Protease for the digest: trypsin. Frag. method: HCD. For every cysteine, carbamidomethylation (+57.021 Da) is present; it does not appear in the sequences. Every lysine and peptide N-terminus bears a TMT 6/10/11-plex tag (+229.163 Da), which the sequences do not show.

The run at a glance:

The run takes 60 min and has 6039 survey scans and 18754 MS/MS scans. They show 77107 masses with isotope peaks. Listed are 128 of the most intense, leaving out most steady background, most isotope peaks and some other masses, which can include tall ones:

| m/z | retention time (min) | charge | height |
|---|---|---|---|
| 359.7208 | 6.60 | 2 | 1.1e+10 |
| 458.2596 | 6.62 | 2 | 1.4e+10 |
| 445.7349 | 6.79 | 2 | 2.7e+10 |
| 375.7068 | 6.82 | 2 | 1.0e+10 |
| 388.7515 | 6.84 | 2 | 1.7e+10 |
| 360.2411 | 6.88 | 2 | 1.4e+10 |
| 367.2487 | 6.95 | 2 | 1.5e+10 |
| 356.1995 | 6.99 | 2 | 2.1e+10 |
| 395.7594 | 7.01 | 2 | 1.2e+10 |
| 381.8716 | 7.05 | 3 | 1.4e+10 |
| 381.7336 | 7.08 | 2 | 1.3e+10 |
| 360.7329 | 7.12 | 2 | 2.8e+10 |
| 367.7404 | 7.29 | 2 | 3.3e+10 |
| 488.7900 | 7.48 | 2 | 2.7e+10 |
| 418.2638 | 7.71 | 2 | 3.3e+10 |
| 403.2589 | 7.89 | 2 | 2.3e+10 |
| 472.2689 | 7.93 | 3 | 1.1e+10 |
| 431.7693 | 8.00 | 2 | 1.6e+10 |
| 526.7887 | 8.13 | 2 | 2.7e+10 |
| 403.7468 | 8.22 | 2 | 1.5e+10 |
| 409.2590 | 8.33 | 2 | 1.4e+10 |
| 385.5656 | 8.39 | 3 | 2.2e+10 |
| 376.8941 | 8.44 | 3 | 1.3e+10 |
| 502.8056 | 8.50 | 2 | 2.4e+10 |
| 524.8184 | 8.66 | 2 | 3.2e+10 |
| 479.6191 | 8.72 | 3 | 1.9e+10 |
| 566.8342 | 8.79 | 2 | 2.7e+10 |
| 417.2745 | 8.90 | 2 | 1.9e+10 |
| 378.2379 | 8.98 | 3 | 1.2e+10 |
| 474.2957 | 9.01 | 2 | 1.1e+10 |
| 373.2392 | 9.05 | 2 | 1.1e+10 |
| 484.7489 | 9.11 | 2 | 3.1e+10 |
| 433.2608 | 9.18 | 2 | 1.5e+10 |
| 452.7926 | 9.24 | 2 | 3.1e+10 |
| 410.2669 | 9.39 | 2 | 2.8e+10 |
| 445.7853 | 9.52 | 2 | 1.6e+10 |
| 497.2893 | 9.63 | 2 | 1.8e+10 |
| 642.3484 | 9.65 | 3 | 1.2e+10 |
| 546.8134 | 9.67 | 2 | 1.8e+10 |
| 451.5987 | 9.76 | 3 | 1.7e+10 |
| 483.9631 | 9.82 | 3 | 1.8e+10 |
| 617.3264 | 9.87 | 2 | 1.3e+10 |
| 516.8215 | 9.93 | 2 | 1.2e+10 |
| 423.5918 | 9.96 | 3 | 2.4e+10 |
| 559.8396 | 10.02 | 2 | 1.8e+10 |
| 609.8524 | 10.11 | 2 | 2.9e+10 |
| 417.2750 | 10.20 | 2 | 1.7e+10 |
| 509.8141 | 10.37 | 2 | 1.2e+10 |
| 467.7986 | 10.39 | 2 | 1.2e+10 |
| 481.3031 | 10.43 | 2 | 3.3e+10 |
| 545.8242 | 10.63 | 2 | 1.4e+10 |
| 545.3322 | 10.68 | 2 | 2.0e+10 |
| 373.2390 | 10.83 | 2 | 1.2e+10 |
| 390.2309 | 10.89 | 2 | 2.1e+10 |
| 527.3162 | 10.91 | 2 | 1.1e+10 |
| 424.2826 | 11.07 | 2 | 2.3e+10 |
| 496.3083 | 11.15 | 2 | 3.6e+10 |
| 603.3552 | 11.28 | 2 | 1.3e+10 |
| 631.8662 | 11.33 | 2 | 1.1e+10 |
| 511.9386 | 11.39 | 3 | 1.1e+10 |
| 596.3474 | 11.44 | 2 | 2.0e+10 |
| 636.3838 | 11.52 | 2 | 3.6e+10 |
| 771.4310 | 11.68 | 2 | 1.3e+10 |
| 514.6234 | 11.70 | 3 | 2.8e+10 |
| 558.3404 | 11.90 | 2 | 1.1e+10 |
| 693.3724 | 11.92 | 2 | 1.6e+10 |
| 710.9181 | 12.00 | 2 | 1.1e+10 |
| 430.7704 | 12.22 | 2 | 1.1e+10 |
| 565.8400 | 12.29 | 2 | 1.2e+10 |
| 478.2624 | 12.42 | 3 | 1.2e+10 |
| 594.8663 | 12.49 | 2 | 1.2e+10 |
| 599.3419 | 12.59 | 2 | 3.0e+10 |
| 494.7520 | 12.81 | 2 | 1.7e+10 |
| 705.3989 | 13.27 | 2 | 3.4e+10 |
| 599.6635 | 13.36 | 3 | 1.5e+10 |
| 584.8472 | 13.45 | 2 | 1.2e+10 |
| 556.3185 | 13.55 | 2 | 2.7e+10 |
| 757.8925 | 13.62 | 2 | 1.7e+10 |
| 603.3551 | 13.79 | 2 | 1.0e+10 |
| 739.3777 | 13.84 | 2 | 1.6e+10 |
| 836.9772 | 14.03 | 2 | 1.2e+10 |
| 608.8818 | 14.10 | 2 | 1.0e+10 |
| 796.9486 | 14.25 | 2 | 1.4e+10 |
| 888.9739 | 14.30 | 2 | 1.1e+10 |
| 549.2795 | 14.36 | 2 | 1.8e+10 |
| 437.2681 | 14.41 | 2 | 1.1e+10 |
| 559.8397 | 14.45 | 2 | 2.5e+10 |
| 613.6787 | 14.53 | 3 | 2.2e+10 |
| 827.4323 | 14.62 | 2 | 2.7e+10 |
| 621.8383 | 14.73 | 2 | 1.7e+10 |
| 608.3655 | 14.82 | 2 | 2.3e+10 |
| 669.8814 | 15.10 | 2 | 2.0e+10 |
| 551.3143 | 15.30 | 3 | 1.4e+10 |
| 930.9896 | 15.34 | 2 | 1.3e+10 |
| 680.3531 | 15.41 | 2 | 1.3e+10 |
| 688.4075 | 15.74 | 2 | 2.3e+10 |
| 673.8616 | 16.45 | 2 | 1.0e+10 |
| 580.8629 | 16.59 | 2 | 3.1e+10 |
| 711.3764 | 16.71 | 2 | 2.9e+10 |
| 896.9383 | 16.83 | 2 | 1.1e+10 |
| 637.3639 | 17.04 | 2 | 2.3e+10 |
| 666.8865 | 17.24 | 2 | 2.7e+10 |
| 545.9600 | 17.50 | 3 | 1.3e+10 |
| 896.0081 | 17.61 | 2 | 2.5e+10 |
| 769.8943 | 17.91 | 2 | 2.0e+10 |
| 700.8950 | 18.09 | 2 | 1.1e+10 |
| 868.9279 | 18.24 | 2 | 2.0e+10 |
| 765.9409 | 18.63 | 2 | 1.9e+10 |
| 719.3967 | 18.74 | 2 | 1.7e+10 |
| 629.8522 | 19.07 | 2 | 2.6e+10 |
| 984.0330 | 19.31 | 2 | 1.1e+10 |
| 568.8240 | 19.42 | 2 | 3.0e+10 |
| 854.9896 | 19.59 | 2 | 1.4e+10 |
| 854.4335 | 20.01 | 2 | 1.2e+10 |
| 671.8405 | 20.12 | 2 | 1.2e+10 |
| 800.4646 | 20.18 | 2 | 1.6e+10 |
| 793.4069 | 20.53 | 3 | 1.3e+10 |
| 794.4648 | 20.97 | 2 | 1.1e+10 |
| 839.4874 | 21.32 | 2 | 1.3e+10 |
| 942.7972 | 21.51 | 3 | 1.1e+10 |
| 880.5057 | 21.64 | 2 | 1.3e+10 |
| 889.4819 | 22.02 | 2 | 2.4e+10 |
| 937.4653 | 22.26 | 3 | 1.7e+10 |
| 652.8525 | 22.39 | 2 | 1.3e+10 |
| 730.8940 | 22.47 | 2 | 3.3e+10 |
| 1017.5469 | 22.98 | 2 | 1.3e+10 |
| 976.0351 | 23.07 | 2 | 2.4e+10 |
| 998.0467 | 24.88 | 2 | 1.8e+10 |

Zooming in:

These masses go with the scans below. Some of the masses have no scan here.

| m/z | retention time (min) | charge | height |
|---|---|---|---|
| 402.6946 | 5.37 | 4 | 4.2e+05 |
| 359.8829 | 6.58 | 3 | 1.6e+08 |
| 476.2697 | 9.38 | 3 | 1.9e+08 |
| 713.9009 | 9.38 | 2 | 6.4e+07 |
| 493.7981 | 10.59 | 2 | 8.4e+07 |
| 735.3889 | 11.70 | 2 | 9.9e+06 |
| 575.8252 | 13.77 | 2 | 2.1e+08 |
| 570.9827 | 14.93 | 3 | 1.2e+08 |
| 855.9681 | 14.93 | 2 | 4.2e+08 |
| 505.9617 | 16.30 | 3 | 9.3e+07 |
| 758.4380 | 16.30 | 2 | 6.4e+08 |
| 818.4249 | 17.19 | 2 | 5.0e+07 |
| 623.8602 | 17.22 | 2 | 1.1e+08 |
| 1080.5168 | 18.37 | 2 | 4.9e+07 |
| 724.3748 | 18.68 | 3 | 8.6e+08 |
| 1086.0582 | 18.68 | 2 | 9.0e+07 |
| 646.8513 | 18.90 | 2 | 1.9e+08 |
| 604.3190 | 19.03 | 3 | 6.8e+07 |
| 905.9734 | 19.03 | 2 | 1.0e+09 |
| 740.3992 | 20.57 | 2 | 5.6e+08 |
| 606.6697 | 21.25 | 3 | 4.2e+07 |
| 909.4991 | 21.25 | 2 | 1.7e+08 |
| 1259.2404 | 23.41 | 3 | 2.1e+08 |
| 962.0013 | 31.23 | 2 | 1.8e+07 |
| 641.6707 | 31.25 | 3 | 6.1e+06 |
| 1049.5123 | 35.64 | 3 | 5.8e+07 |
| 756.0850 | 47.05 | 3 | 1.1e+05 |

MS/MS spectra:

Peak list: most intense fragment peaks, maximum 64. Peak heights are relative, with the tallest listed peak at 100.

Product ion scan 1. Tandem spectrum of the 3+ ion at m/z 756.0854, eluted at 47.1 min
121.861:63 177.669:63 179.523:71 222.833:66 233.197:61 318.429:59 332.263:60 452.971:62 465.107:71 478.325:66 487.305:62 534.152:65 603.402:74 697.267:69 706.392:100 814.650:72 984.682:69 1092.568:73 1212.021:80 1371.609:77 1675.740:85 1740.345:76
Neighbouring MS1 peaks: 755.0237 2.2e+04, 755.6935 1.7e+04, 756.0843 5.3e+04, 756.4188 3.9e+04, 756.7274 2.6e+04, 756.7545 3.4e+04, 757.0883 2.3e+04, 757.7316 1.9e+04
Hits: not identified

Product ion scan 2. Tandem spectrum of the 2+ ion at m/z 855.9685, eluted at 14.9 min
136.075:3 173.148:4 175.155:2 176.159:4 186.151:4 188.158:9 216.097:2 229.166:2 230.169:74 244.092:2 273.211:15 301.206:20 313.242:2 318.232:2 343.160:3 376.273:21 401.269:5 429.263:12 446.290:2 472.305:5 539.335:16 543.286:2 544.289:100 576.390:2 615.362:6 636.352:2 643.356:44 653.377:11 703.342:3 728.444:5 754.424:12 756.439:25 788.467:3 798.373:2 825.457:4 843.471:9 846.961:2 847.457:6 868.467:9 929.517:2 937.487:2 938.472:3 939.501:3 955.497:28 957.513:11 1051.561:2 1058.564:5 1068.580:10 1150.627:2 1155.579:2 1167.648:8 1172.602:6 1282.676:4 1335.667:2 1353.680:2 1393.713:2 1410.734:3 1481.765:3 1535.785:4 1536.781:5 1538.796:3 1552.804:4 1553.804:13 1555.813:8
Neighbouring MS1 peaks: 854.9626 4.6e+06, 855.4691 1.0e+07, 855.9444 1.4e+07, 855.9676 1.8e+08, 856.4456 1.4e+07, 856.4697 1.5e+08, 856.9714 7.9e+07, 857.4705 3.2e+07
Hits:
- AQDVISNTNYK | 99%
Ions assigned:
- 136.075: imm. Y
- 216.097: NT internal
- 230.169: cleaved tag
- 244.092: QD internal
- 273.211: a1
- 301.206: b1
- 343.160: QDV internal
- 376.273: y1
- 401.269: a2
- 429.263: b2
- 539.335: y2
- 544.289: b3
- 615.362: a4
- 636.352: y3-NH3
- 643.356: b4
- 653.377: y3
- 728.444: a5
- 754.424: y4
- 756.439: b5
- 825.457: b6-H2O
- 843.471: b6
- 846.961: prec-H2O++
- 847.457: prec-NH3++
- 868.467: y5
- 929.517: a7
- 937.487: y6-H2O
- 938.472: y6-NH3
- 939.501: b7-H2O
- 955.497: y6
- 957.513: b7
- 1051.561: y7-NH3
- 1058.564: b8
- 1068.580: y7
- 1150.627: y8-NH3
- 1155.579: b9-NH3
- 1167.648: y8
- 1172.602: b9
- 1282.676: y9
- 1335.667: b10
- 1393.713: y10-NH3
- 1410.734: y10

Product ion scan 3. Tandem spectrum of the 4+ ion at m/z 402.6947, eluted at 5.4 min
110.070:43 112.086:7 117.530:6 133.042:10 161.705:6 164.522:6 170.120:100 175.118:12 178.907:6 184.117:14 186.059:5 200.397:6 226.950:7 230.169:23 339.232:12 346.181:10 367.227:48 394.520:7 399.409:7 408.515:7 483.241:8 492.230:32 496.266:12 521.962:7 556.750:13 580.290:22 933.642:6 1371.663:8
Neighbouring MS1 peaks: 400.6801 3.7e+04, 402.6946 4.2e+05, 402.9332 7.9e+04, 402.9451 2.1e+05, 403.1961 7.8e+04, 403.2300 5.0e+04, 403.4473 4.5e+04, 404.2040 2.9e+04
Hits:
- HEECSRPHNGR | 99%
Ions assigned:
- 110.070: imm. H
- 112.086: imm. R-NH3
- 133.042: imm. C(cam)
- 175.118: y1
- 184.117: b1++
- 230.169: cleaved tag
- 339.232: a1
- 346.181: y3
- 367.227: b1
- 483.241: y4
- 492.230: y8++
- 496.266: b2
- 556.750: y9++
- 580.290: y5

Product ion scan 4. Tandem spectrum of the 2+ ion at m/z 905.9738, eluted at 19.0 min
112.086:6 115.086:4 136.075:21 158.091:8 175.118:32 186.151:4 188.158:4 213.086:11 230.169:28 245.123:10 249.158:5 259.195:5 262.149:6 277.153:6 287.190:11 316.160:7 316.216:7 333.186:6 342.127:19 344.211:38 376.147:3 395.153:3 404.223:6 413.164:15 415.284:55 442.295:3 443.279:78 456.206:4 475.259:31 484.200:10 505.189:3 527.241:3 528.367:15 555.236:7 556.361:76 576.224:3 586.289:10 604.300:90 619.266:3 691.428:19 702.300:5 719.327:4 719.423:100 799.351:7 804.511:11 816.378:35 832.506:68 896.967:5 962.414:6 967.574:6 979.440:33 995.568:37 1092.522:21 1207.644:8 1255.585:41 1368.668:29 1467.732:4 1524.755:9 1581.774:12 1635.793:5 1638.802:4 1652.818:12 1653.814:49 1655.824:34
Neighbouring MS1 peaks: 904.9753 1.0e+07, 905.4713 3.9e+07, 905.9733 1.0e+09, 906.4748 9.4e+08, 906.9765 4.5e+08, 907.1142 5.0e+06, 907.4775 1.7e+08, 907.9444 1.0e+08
Hits:
- GGVIYIYPDEAAASR | 99%
Ions assigned:
- 112.086: imm. R-NH3
- 136.075: imm. Y
- 158.091: y1-NH3
- 175.118: y1
- 213.086: PD internal
- 230.169: cleaved tag
- 245.123: y2-NH3
- 249.158: IY-CO internal
- 259.195: a1
- 262.149: y2
- 277.153: IY internal
- 287.190: b1
- 316.160: y3-NH3
- 316.216: a2
- 333.186: y3
- 342.127: PDE internal
- 344.211: b2
- 376.147: YPD internal
- 404.223: y4
- 413.164: PDEA internal
- 415.284: a3
- 443.279: b3
- 475.259: y5
- 484.200: PDEAA internal
- 505.189: YPDE internal
- 528.367: a4
- 555.236: PDEAAA internal
- 556.361: b4
- 586.289: y6-H2O
- 604.300: y6
- 691.428: a5
- 702.300: y7-NH3
- 719.327: y7
- 719.423: b5
- 799.351: y8-NH3
- 804.511: a6
- 816.378: y8
- 832.506: b6
- 896.967: prec-H2O++
- 962.414: y9-NH3
- 967.574: a7
- 979.440: y9
- 995.568: b7
- 1092.522: y10
- 1207.644: b9
- 1255.585: y11
- 1368.668: y12
- 1467.732: y13
- 1524.755: y14

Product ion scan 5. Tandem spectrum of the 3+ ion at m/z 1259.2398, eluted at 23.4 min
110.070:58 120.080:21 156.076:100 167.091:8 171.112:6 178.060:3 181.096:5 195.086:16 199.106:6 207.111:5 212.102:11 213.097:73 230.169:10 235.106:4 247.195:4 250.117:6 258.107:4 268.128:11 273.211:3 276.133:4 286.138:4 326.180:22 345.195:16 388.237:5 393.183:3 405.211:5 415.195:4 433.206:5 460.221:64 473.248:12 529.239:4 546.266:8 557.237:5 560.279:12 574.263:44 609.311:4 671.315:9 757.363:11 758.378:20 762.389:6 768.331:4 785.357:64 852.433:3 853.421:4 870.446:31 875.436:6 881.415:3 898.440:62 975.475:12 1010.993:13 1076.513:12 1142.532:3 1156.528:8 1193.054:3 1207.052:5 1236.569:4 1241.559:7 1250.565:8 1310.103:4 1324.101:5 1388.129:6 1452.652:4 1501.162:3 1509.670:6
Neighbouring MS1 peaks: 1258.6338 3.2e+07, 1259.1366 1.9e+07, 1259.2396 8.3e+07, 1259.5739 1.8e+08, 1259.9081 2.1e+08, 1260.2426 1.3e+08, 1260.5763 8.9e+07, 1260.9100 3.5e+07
Hits:
- DDNPNLPPFQRPEAEAMCTSFQENPTSFLGH | 99%
Ions assigned:
- 110.070: imm. H
- 120.080: imm. F
- 156.076: y1
- 171.112: LG internal
- 181.096: PT-H2O internal
- 195.086: y2-H2O
- 199.106: PT internal
- 207.111: SF-CO internal
- 212.102: NP internal
- 213.097: y2
- 230.169: cleaved tag
- 235.106: SF internal
- 258.107: QE internal
- 268.128: PTS-H2O internal
- 276.133: FQ internal
- 286.138: PTS internal
- 326.180: y3
- 345.195: b1
- 405.211: SFLG internal
- 433.206: PTSF internal
- 460.221: b2
- 473.248: y4
- 546.266: a3
- 557.237: b3-NH3
- 560.279: y5
- 574.263: b3
- 671.315: b4
- 757.363: a5
- 758.378: y7
- 762.389: b11++
- 768.331: b5-NH3
- 785.357: b5
- 870.446: a6
- 875.436: b13++
- 881.415: b6-NH3
- 898.440: b6
- 975.475: b15++
- 1010.993: b16++
- 1076.513: b17++
- 1156.528: b18++
- 1207.052: b19++
- 1241.559: b20-H2O++
- 1250.565: b20++
- 1324.101: b21++
- 1388.129: b22++
- 1452.652: b23++
- 1501.162: b24-NH3++
- 1509.670: b24++

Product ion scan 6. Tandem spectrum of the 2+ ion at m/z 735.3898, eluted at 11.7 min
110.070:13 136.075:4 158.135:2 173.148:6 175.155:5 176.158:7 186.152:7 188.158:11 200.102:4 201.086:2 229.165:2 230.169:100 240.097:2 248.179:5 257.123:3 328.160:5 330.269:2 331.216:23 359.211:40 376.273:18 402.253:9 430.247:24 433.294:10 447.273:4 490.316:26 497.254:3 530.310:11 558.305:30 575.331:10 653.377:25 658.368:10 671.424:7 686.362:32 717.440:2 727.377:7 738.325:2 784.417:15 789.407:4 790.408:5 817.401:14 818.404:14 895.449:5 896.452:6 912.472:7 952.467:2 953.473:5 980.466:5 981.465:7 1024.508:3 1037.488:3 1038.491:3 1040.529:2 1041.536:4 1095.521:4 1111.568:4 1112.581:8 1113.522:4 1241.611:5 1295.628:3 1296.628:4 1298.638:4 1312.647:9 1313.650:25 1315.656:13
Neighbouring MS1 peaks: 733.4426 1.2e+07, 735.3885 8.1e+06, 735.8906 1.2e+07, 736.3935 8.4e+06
Hits:
- EAQQMYGGK | 99%
Ions assigned:
- 136.075: imm. Y
- 200.102: AQ internal
- 230.169: cleaved tag
- 257.123: QQ internal
- 328.160: AQQ internal
- 331.216: a1
- 359.211: b1
- 376.273: y1
- 402.253: a2
- 430.247: b2
- 433.294: y2
- 490.316: y3
- 530.310: a3
- 558.305: b3
- 653.377: y4
- 658.368: a4
- 686.362: b4
- 784.417: y5
- 789.407: a5
- 817.401: b5
- 818.404: b5 isotope
- 895.449: y6-NH3
- 896.452: y6-NH3 isotope
- 912.472: y6
- 952.467: a6
- 980.466: b6
- 1037.488: b7
- 1038.491: b7 isotope
- 1040.529: y7
- 1111.568: y8

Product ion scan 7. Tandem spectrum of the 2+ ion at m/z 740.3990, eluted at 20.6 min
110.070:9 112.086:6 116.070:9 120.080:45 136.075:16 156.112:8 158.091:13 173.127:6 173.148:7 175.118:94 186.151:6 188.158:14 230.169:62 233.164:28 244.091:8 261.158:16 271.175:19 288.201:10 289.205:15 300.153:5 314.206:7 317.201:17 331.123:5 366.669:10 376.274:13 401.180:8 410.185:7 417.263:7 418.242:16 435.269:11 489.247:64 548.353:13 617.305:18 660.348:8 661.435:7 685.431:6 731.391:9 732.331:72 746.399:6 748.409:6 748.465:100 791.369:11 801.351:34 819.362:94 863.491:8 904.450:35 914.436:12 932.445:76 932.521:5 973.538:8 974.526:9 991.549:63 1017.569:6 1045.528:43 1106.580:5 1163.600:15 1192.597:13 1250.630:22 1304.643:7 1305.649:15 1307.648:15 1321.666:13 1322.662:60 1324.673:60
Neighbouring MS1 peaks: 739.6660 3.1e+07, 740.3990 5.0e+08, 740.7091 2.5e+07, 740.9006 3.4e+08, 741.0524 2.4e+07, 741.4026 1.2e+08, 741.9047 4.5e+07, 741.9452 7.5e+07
Hits:
- SGDQDSILFIR | 99%
Ions assigned:
- 112.086: imm. R-NH3
- 120.080: imm. F
- 158.091: y1-NH3
- 175.118: y1
- 230.169: cleaved tag
- 233.164: LF-CO internal
- 244.091: DQ internal
- 261.158: LF internal
- 271.175: y2-NH3
- 288.201: y2
- 289.205: a1
- 314.206: SIL internal
- 317.201: b1
- 331.123: QDS internal
- 418.242: y3-NH3
- 435.269: y3
- 489.247: b3
- 548.353: y4
- 617.305: b4
- 661.435: y5
- 731.391: prec-H2O++
- 732.331: b5
- 748.465: y6
- 791.369: a6
- 801.351: b6-H2O
- 819.362: b6
- 863.491: y7
- 904.450: a7
- 914.436: b7-H2O
- 932.445: b7
- 973.538: y8-H2O
- 974.526: y8-NH3
- 991.549: y8
- 1045.528: b8
- 1106.580: y9
- 1163.600: y10
- 1192.597: b9

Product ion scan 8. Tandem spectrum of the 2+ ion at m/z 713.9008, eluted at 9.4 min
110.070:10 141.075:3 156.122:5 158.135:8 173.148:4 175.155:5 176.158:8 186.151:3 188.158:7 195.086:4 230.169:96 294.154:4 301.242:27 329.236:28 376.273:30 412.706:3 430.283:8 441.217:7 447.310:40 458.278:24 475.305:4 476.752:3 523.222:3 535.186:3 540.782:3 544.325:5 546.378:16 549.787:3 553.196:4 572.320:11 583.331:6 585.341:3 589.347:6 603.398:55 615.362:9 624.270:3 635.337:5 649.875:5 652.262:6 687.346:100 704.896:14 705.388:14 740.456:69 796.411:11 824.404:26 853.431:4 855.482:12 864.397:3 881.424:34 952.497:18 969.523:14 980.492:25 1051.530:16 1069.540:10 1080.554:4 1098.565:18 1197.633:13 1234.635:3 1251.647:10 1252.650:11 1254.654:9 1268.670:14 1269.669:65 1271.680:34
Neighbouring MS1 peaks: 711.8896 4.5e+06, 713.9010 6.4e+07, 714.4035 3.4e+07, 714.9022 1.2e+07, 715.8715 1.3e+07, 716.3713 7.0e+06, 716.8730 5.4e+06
Hits:
- VENDHGVAK | 99%
Ions assigned:
- 110.070: imm. H
- 195.086: HG internal
- 230.169: cleaved tag
- 294.154: HGV internal
- 301.242: a1
- 329.236: b1
- 376.273: y1
- 412.706: b5++
- 430.283: a2
- 441.217: b6++
- 447.310: y2
- 458.278: b2
- 476.752: y7-NH3++
- 540.782: y8-H2O++
- 544.325: a3
- 546.378: y3
- 549.787: y8++
- 572.320: b3
- 603.398: y4
- 687.346: b4
- 704.896: prec-H2O++
- 705.388: prec-NH3++
- 740.456: y5
- 796.411: a5
- 824.404: b5
- 853.431: a6
- 855.482: y6
- 864.397: b6-NH3
- 881.424: b6
- 952.497: y7-NH3
- 969.523: y7
- 980.492: b7
- 1051.530: b8
- 1080.554: y8-H2O
- 1098.565: y8

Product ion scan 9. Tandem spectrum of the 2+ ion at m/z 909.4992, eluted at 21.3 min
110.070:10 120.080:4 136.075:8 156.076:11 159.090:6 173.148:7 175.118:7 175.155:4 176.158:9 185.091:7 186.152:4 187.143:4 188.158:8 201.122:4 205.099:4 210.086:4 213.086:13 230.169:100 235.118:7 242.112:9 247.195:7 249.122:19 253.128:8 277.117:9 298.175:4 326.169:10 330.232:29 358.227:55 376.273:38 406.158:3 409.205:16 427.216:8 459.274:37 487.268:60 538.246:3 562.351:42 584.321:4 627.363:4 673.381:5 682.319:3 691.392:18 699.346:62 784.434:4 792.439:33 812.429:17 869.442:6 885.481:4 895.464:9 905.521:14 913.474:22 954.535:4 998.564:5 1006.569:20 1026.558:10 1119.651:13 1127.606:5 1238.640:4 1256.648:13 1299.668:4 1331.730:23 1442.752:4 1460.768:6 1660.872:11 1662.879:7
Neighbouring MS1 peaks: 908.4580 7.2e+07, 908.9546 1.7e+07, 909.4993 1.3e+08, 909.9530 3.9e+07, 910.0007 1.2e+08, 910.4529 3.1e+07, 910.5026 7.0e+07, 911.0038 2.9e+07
Hits:
- QEPDITITEWK | 99%
Ions assigned:
- 159.090: imm. W
- 185.091: PD-CO internal
- 213.086: PD internal
- 230.169: cleaved tag
- 326.169: PDI internal
- 330.232: a1
- 358.227: b1
- 376.273: y1
- 427.216: PDIT internal
- 459.274: a2
- 487.268: b2
- 562.351: y2
- 584.321: b3
- 673.381: y3-H2O
- 682.319: b4-NH3
- 691.392: y3
- 699.346: b4
- 784.434: a5
- 792.439: y4
- 812.429: b5
- 885.481: a6
- 895.464: b6-H2O
- 905.521: y5
- 913.474: b6
- 998.564: a7
- 1006.569: y6
- 1026.558: b7
- 1119.651: y7
- 1127.606: b8
- 1238.640: b9-H2O
- 1256.648: b9
- 1331.730: y9
- 1460.768: y10

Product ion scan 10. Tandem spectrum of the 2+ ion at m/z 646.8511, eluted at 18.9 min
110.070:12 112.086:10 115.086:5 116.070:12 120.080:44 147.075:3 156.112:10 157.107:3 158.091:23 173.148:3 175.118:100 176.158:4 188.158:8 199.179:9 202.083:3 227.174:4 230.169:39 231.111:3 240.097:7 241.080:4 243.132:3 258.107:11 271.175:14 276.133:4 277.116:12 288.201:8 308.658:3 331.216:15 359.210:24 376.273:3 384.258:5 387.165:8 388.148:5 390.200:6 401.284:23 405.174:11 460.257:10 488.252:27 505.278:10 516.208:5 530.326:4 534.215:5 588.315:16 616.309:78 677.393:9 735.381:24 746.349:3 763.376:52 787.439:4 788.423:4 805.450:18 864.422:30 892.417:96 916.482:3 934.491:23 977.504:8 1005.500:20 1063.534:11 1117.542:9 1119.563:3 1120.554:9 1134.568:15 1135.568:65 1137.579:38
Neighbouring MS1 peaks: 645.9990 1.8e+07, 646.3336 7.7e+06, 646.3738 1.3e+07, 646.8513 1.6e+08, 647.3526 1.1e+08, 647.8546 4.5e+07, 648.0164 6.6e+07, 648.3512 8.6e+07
Hits:
- EEQFELLR | 99%
Ions assigned:
- 112.086: imm. R-NH3
- 120.080: imm. F
- 157.107: y1-H2O
- 158.091: y1-NH3
- 175.118: y1
- 199.179: LL-CO internal
- 227.174: LL internal
- 230.169: cleaved tag
- 240.097: EQ-H2O internal
- 243.132: EL internal
- 258.107: EQ internal
- 271.175: y2-NH3
- 276.133: QF internal
- 277.116: FE internal
- 288.201: y2
- 331.216: a1
- 359.210: b1
- 384.258: y3-NH3
- 387.165: EQF-H2O internal
- 390.200: FEL internal
- 401.284: y3
- 405.174: EQF internal
- 460.257: a2
- 488.252: b2
- 530.326: y4
- 534.215: EQFE internal
- 588.315: a3
- 616.309: b3
- 677.393: y5
- 735.381: a4
- 746.349: b4-NH3
- 763.376: b4
- 787.439: y6-H2O
- 788.423: y6-NH3
- 805.450: y6
- 864.422: a5
- 892.417: b5
- 916.482: y7-H2O
- 934.491: y7
- 977.504: a6
- 1005.500: b6

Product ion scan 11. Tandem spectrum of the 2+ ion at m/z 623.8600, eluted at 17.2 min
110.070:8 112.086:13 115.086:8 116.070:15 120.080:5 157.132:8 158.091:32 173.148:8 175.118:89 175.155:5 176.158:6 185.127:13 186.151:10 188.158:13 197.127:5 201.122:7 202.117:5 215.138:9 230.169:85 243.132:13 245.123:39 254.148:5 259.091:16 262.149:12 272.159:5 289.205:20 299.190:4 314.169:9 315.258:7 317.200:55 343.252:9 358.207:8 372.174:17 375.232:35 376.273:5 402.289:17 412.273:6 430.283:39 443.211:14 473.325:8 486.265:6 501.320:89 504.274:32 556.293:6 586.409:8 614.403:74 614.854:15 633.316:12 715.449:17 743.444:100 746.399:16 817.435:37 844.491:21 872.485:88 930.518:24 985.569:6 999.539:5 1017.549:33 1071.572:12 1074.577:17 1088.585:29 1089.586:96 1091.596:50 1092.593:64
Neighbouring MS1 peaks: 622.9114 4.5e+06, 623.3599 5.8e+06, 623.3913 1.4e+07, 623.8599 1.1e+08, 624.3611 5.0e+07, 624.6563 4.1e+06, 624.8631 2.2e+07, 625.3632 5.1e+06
Hits:
- SIALEEISR | 99%
Ions assigned:
- 112.086: imm. R-NH3
- 157.132: IA-CO internal
- 158.091: y1-NH3
- 175.118: y1
- 185.127: IA internal
- 201.122: IS internal
- 215.138: LE-CO internal
- 230.169: cleaved tag
- 243.132: LE internal
- 245.123: y2-NH3
- 259.091: EE internal
- 262.149: y2
- 289.205: a1
- 314.169: ALE internal
- 317.200: b1
- 358.207: y3-NH3
- 372.174: LEE internal
- 375.232: y3
- 402.289: a2
- 412.273: b2-H2O
- 430.283: b2
- 443.211: ALEE internal
- 473.325: a3
- 486.265: y4-H2O
- 501.320: b3
- 504.274: y4
- 586.409: a4
- 614.403: b4
- 614.854: prec-H2O++
- 633.316: y5
- 715.449: a5
- 743.444: b5
- 746.399: y6
- 817.435: y7
- 844.491: a6
- 872.485: b6
- 930.518: y8
- 985.569: b7

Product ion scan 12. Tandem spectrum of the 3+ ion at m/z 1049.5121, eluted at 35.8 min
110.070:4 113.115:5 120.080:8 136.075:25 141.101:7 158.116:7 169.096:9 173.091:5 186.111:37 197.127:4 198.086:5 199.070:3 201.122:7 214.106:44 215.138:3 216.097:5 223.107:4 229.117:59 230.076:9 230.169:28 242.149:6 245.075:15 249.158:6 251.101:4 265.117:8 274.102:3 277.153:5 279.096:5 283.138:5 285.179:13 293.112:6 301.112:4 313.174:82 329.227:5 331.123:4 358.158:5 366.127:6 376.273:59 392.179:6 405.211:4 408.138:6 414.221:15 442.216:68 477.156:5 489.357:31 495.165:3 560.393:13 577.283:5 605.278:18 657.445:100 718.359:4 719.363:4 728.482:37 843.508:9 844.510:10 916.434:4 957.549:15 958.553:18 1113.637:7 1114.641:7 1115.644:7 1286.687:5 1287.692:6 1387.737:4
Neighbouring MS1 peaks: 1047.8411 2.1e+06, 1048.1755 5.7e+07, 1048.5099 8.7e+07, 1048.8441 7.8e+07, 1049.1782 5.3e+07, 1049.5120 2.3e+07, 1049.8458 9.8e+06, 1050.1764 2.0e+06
Hits:
- DYNPGSM(+15.99)TVVSNASCTTNCLAPLAK as its M+1 isotope | 55%
- DYNP(+15.99)GSMTVVSNASCTTNCLAPLAK as its M+1 isotope | 15%
Ions assigned (top candidate):
- 136.075: imm. Y
- 230.169: cleaved tag
- 329.227: y4++
- 376.273: y1
- 560.393: y3
- 605.278: b3-NH3
- 657.445: y4
- 728.482: y5
- 1115.644: y8

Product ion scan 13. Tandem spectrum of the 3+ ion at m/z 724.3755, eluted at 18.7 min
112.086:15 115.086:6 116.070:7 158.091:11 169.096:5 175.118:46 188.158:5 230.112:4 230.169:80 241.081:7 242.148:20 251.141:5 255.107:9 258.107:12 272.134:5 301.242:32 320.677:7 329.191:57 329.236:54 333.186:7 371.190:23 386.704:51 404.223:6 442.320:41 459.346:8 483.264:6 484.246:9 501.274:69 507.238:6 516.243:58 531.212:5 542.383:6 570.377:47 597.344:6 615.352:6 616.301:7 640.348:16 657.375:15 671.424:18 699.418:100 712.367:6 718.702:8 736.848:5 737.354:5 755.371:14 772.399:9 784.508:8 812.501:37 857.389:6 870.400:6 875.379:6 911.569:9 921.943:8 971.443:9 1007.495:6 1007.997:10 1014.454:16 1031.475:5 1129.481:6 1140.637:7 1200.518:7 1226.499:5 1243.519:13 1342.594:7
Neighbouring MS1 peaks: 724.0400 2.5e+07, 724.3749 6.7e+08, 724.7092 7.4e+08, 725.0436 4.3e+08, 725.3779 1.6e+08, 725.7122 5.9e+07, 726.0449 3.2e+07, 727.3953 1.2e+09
Hits:
- VLQELVNDGSDDRPAGTR | 99%
Ions assigned:
- 112.086: imm. R-NH3
- 158.091: y1-NH3
- 169.096: PA internal
- 175.118: y1
- 230.112: AGT internal
- 230.169: cleaved tag
- 242.148: LQ internal
- 251.141: y5++
- 258.107: QE internal
- 272.134: DR internal
- 301.242: a1
- 320.677: y6-NH3++
- 329.191: y6++
- 329.236: b1
- 333.186: y3
- 371.190: LQE internal
- 386.704: y7++
- 404.223: y4
- 442.320: b2
- 483.264: y5-H2O
- 484.246: y5-NH3
- 501.274: y5
- 507.238: y10-H2O++
- 516.243: y10++
- 542.383: a3
- 570.377: b3
- 640.348: y6-NH3
- 657.375: y6
- 671.424: a4
- 699.418: b4
- 718.702: prec-NH3+++
- 736.848: y14++
- 737.354: y14++ isotope
- 755.371: y7-NH3
- 772.399: y7
- 784.508: a5
- 812.501: b5
- 870.400: y8-NH3
- 911.569: b6
- 921.943: y17++
- 1014.454: y10-NH3
- 1031.475: y10
- 1129.481: y11-NH3
- 1140.637: b8
- 1243.519: y12-NH3
- 1342.594: y13-NH3

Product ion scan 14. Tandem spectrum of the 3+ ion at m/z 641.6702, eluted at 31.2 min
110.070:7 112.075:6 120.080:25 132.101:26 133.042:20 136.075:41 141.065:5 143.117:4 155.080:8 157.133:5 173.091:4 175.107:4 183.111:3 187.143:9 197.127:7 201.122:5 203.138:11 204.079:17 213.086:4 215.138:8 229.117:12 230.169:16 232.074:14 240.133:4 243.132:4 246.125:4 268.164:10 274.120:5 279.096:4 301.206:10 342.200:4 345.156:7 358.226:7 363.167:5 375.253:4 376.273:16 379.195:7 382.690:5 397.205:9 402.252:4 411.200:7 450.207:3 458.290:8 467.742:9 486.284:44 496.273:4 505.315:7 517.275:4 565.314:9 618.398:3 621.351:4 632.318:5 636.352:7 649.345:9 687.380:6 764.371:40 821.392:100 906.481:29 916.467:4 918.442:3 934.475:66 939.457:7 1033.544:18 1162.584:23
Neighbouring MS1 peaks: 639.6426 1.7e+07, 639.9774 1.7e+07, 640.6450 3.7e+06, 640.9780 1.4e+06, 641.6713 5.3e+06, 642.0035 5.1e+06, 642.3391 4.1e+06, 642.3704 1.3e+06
Hits:
- AGQYDGLVELATICAL | 99%
Ions assigned:
- 132.101: y1
- 133.042: imm. C(cam)
- 136.075: imm. Y
- 155.080: AT-H2O internal
- 173.091: AT internal
- 187.143: TI-CO internal
- 197.127: TI-H2O internal
- 201.122: VE-CO internal
- 203.138: y2
- 204.079: CA-CO internal
- 215.138: TI internal
- 229.117: VE internal
- 230.169: cleaved tag
- 232.074: CA internal
- 243.132: EL internal
- 246.125: IC-CO internal
- 274.120: IC internal
- 279.096: YD internal
- 301.206: b1
- 342.200: LVE internal
- 345.156: y3-H2O
- 358.226: b2
- 363.167: y3
- 458.290: a3
- 486.284: b3
- 621.351: a4
- 632.318: b4-NH3
- 649.345: b4
- 764.371: b5
- 821.392: b6
- 906.481: a7
- 916.467: b7-H2O
- 934.475: b7
- 1033.544: b8
- 1162.584: b9

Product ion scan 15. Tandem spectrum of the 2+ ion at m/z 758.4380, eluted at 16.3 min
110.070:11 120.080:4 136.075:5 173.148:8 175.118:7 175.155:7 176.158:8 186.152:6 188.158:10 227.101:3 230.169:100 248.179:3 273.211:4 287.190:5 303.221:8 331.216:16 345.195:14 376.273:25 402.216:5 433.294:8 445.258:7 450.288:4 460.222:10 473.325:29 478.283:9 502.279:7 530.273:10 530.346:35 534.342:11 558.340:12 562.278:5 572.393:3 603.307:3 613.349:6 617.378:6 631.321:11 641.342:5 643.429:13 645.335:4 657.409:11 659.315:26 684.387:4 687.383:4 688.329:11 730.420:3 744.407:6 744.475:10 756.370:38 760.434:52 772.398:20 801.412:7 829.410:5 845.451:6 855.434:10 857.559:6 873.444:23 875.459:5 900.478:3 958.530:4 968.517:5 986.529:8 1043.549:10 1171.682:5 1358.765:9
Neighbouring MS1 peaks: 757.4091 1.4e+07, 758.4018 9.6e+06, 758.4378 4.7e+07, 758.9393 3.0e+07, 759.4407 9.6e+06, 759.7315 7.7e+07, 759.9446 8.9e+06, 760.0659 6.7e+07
Hits:
- DGQELTLGPK | 99%
Ions assigned:
- 230.169: cleaved tag
- 345.195: b1
- 376.273: y1
- 402.216: b2
- 473.325: y2
- 502.279: a3
- 530.273: b3
- 530.346: y3
- 631.321: a4
- 643.429: y4
- 659.315: b4
- 744.407: a5
- 744.475: y5
- 772.398: b5
- 845.451: a6
- 855.434: b6-H2O
- 857.559: y6
- 873.444: b6
- 958.530: a7
- 968.517: b7-H2O
- 986.529: b7
- 1043.549: b8
- 1171.682: y9

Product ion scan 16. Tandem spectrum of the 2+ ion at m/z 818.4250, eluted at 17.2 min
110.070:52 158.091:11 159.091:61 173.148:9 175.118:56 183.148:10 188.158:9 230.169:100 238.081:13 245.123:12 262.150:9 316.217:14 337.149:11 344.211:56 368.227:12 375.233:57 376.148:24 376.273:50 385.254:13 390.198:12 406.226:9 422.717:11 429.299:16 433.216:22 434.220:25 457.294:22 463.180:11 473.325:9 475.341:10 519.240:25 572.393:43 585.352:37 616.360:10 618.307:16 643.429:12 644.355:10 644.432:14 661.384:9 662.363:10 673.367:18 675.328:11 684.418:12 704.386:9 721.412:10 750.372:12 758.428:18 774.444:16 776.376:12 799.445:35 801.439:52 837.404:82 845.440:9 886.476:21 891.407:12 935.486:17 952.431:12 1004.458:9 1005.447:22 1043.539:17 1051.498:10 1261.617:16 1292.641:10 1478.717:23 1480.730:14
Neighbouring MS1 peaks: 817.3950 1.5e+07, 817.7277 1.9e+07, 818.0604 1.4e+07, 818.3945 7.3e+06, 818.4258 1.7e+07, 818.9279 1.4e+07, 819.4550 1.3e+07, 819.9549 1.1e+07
Hits:
- NIQVDSPYDISR | 99%
Ions assigned:
- 158.091: y1-NH3
- 175.118: y1
- 230.169: cleaved tag
- 245.123: y2-NH3
- 262.150: y2
- 316.217: a1
- 344.211: b1
- 375.233: y3
- 376.148: PYD internal
- 429.299: a2
- 457.294: b2
- 463.180: DSPY internal
- 585.352: b3
- 684.418: b4
- 750.372: y6
- 799.445: b5
- 837.404: y7
- 886.476: b6
- 952.431: y8
- 1051.498: y9
- 1261.617: b9
- 1292.641: y11
Further peaks fit a co-eluting peptide: CEVGTNNWVQCNDAPVK, charge 3, m/z 817.07; its peaks: y1 376.273, y2 475.341, b2 519.240, y3 572.393, b3 618.307, y4 643.429, b4 675.328, b5 776.376, b7 1004.458

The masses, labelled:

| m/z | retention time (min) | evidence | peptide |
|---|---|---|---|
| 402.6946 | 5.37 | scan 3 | HEECSRPHNGR |
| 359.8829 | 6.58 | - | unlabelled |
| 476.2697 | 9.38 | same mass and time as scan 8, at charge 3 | VENDHGVAK |
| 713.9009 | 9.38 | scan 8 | VENDHGVAK |
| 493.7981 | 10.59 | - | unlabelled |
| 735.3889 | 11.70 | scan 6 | EAQQMYGGK |
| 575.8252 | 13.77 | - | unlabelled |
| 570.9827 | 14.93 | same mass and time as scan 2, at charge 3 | AQDVISNTNYK |
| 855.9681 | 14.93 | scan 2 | AQDVISNTNYK |
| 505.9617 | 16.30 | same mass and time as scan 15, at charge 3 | DGQELTLGPK |
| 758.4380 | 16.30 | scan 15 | DGQELTLGPK |
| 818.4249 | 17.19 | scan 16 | NIQVDSPYDISR |
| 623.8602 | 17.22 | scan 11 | SIALEEISR |
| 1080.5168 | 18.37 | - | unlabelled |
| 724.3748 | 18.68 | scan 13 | VLQELVNDGSDDRPAGTR |
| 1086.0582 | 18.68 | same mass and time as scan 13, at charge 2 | VLQELVNDGSDDRPAGTR |
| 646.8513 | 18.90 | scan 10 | EEQFELLR |
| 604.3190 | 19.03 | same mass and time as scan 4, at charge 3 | GGVIYIYPDEAAASR |
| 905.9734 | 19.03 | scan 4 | GGVIYIYPDEAAASR |
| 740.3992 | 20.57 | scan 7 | SGDQDSILFIR |
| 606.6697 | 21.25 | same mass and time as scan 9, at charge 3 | QEPDITITEWK |
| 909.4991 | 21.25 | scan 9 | QEPDITITEWK |
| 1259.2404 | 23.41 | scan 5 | DDNPNLPPFQRPEAEAMCTSFQENPTSFLGH |
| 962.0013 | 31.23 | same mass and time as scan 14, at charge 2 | AGQYDGLVELATICAL |
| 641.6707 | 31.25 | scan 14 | AGQYDGLVELATICAL |
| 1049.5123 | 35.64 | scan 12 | DYNPGSM(+15.99)TVVSNASCTTNCLAPLAK as its M+1 isotope (uncertain) |
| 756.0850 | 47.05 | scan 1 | unlabelled |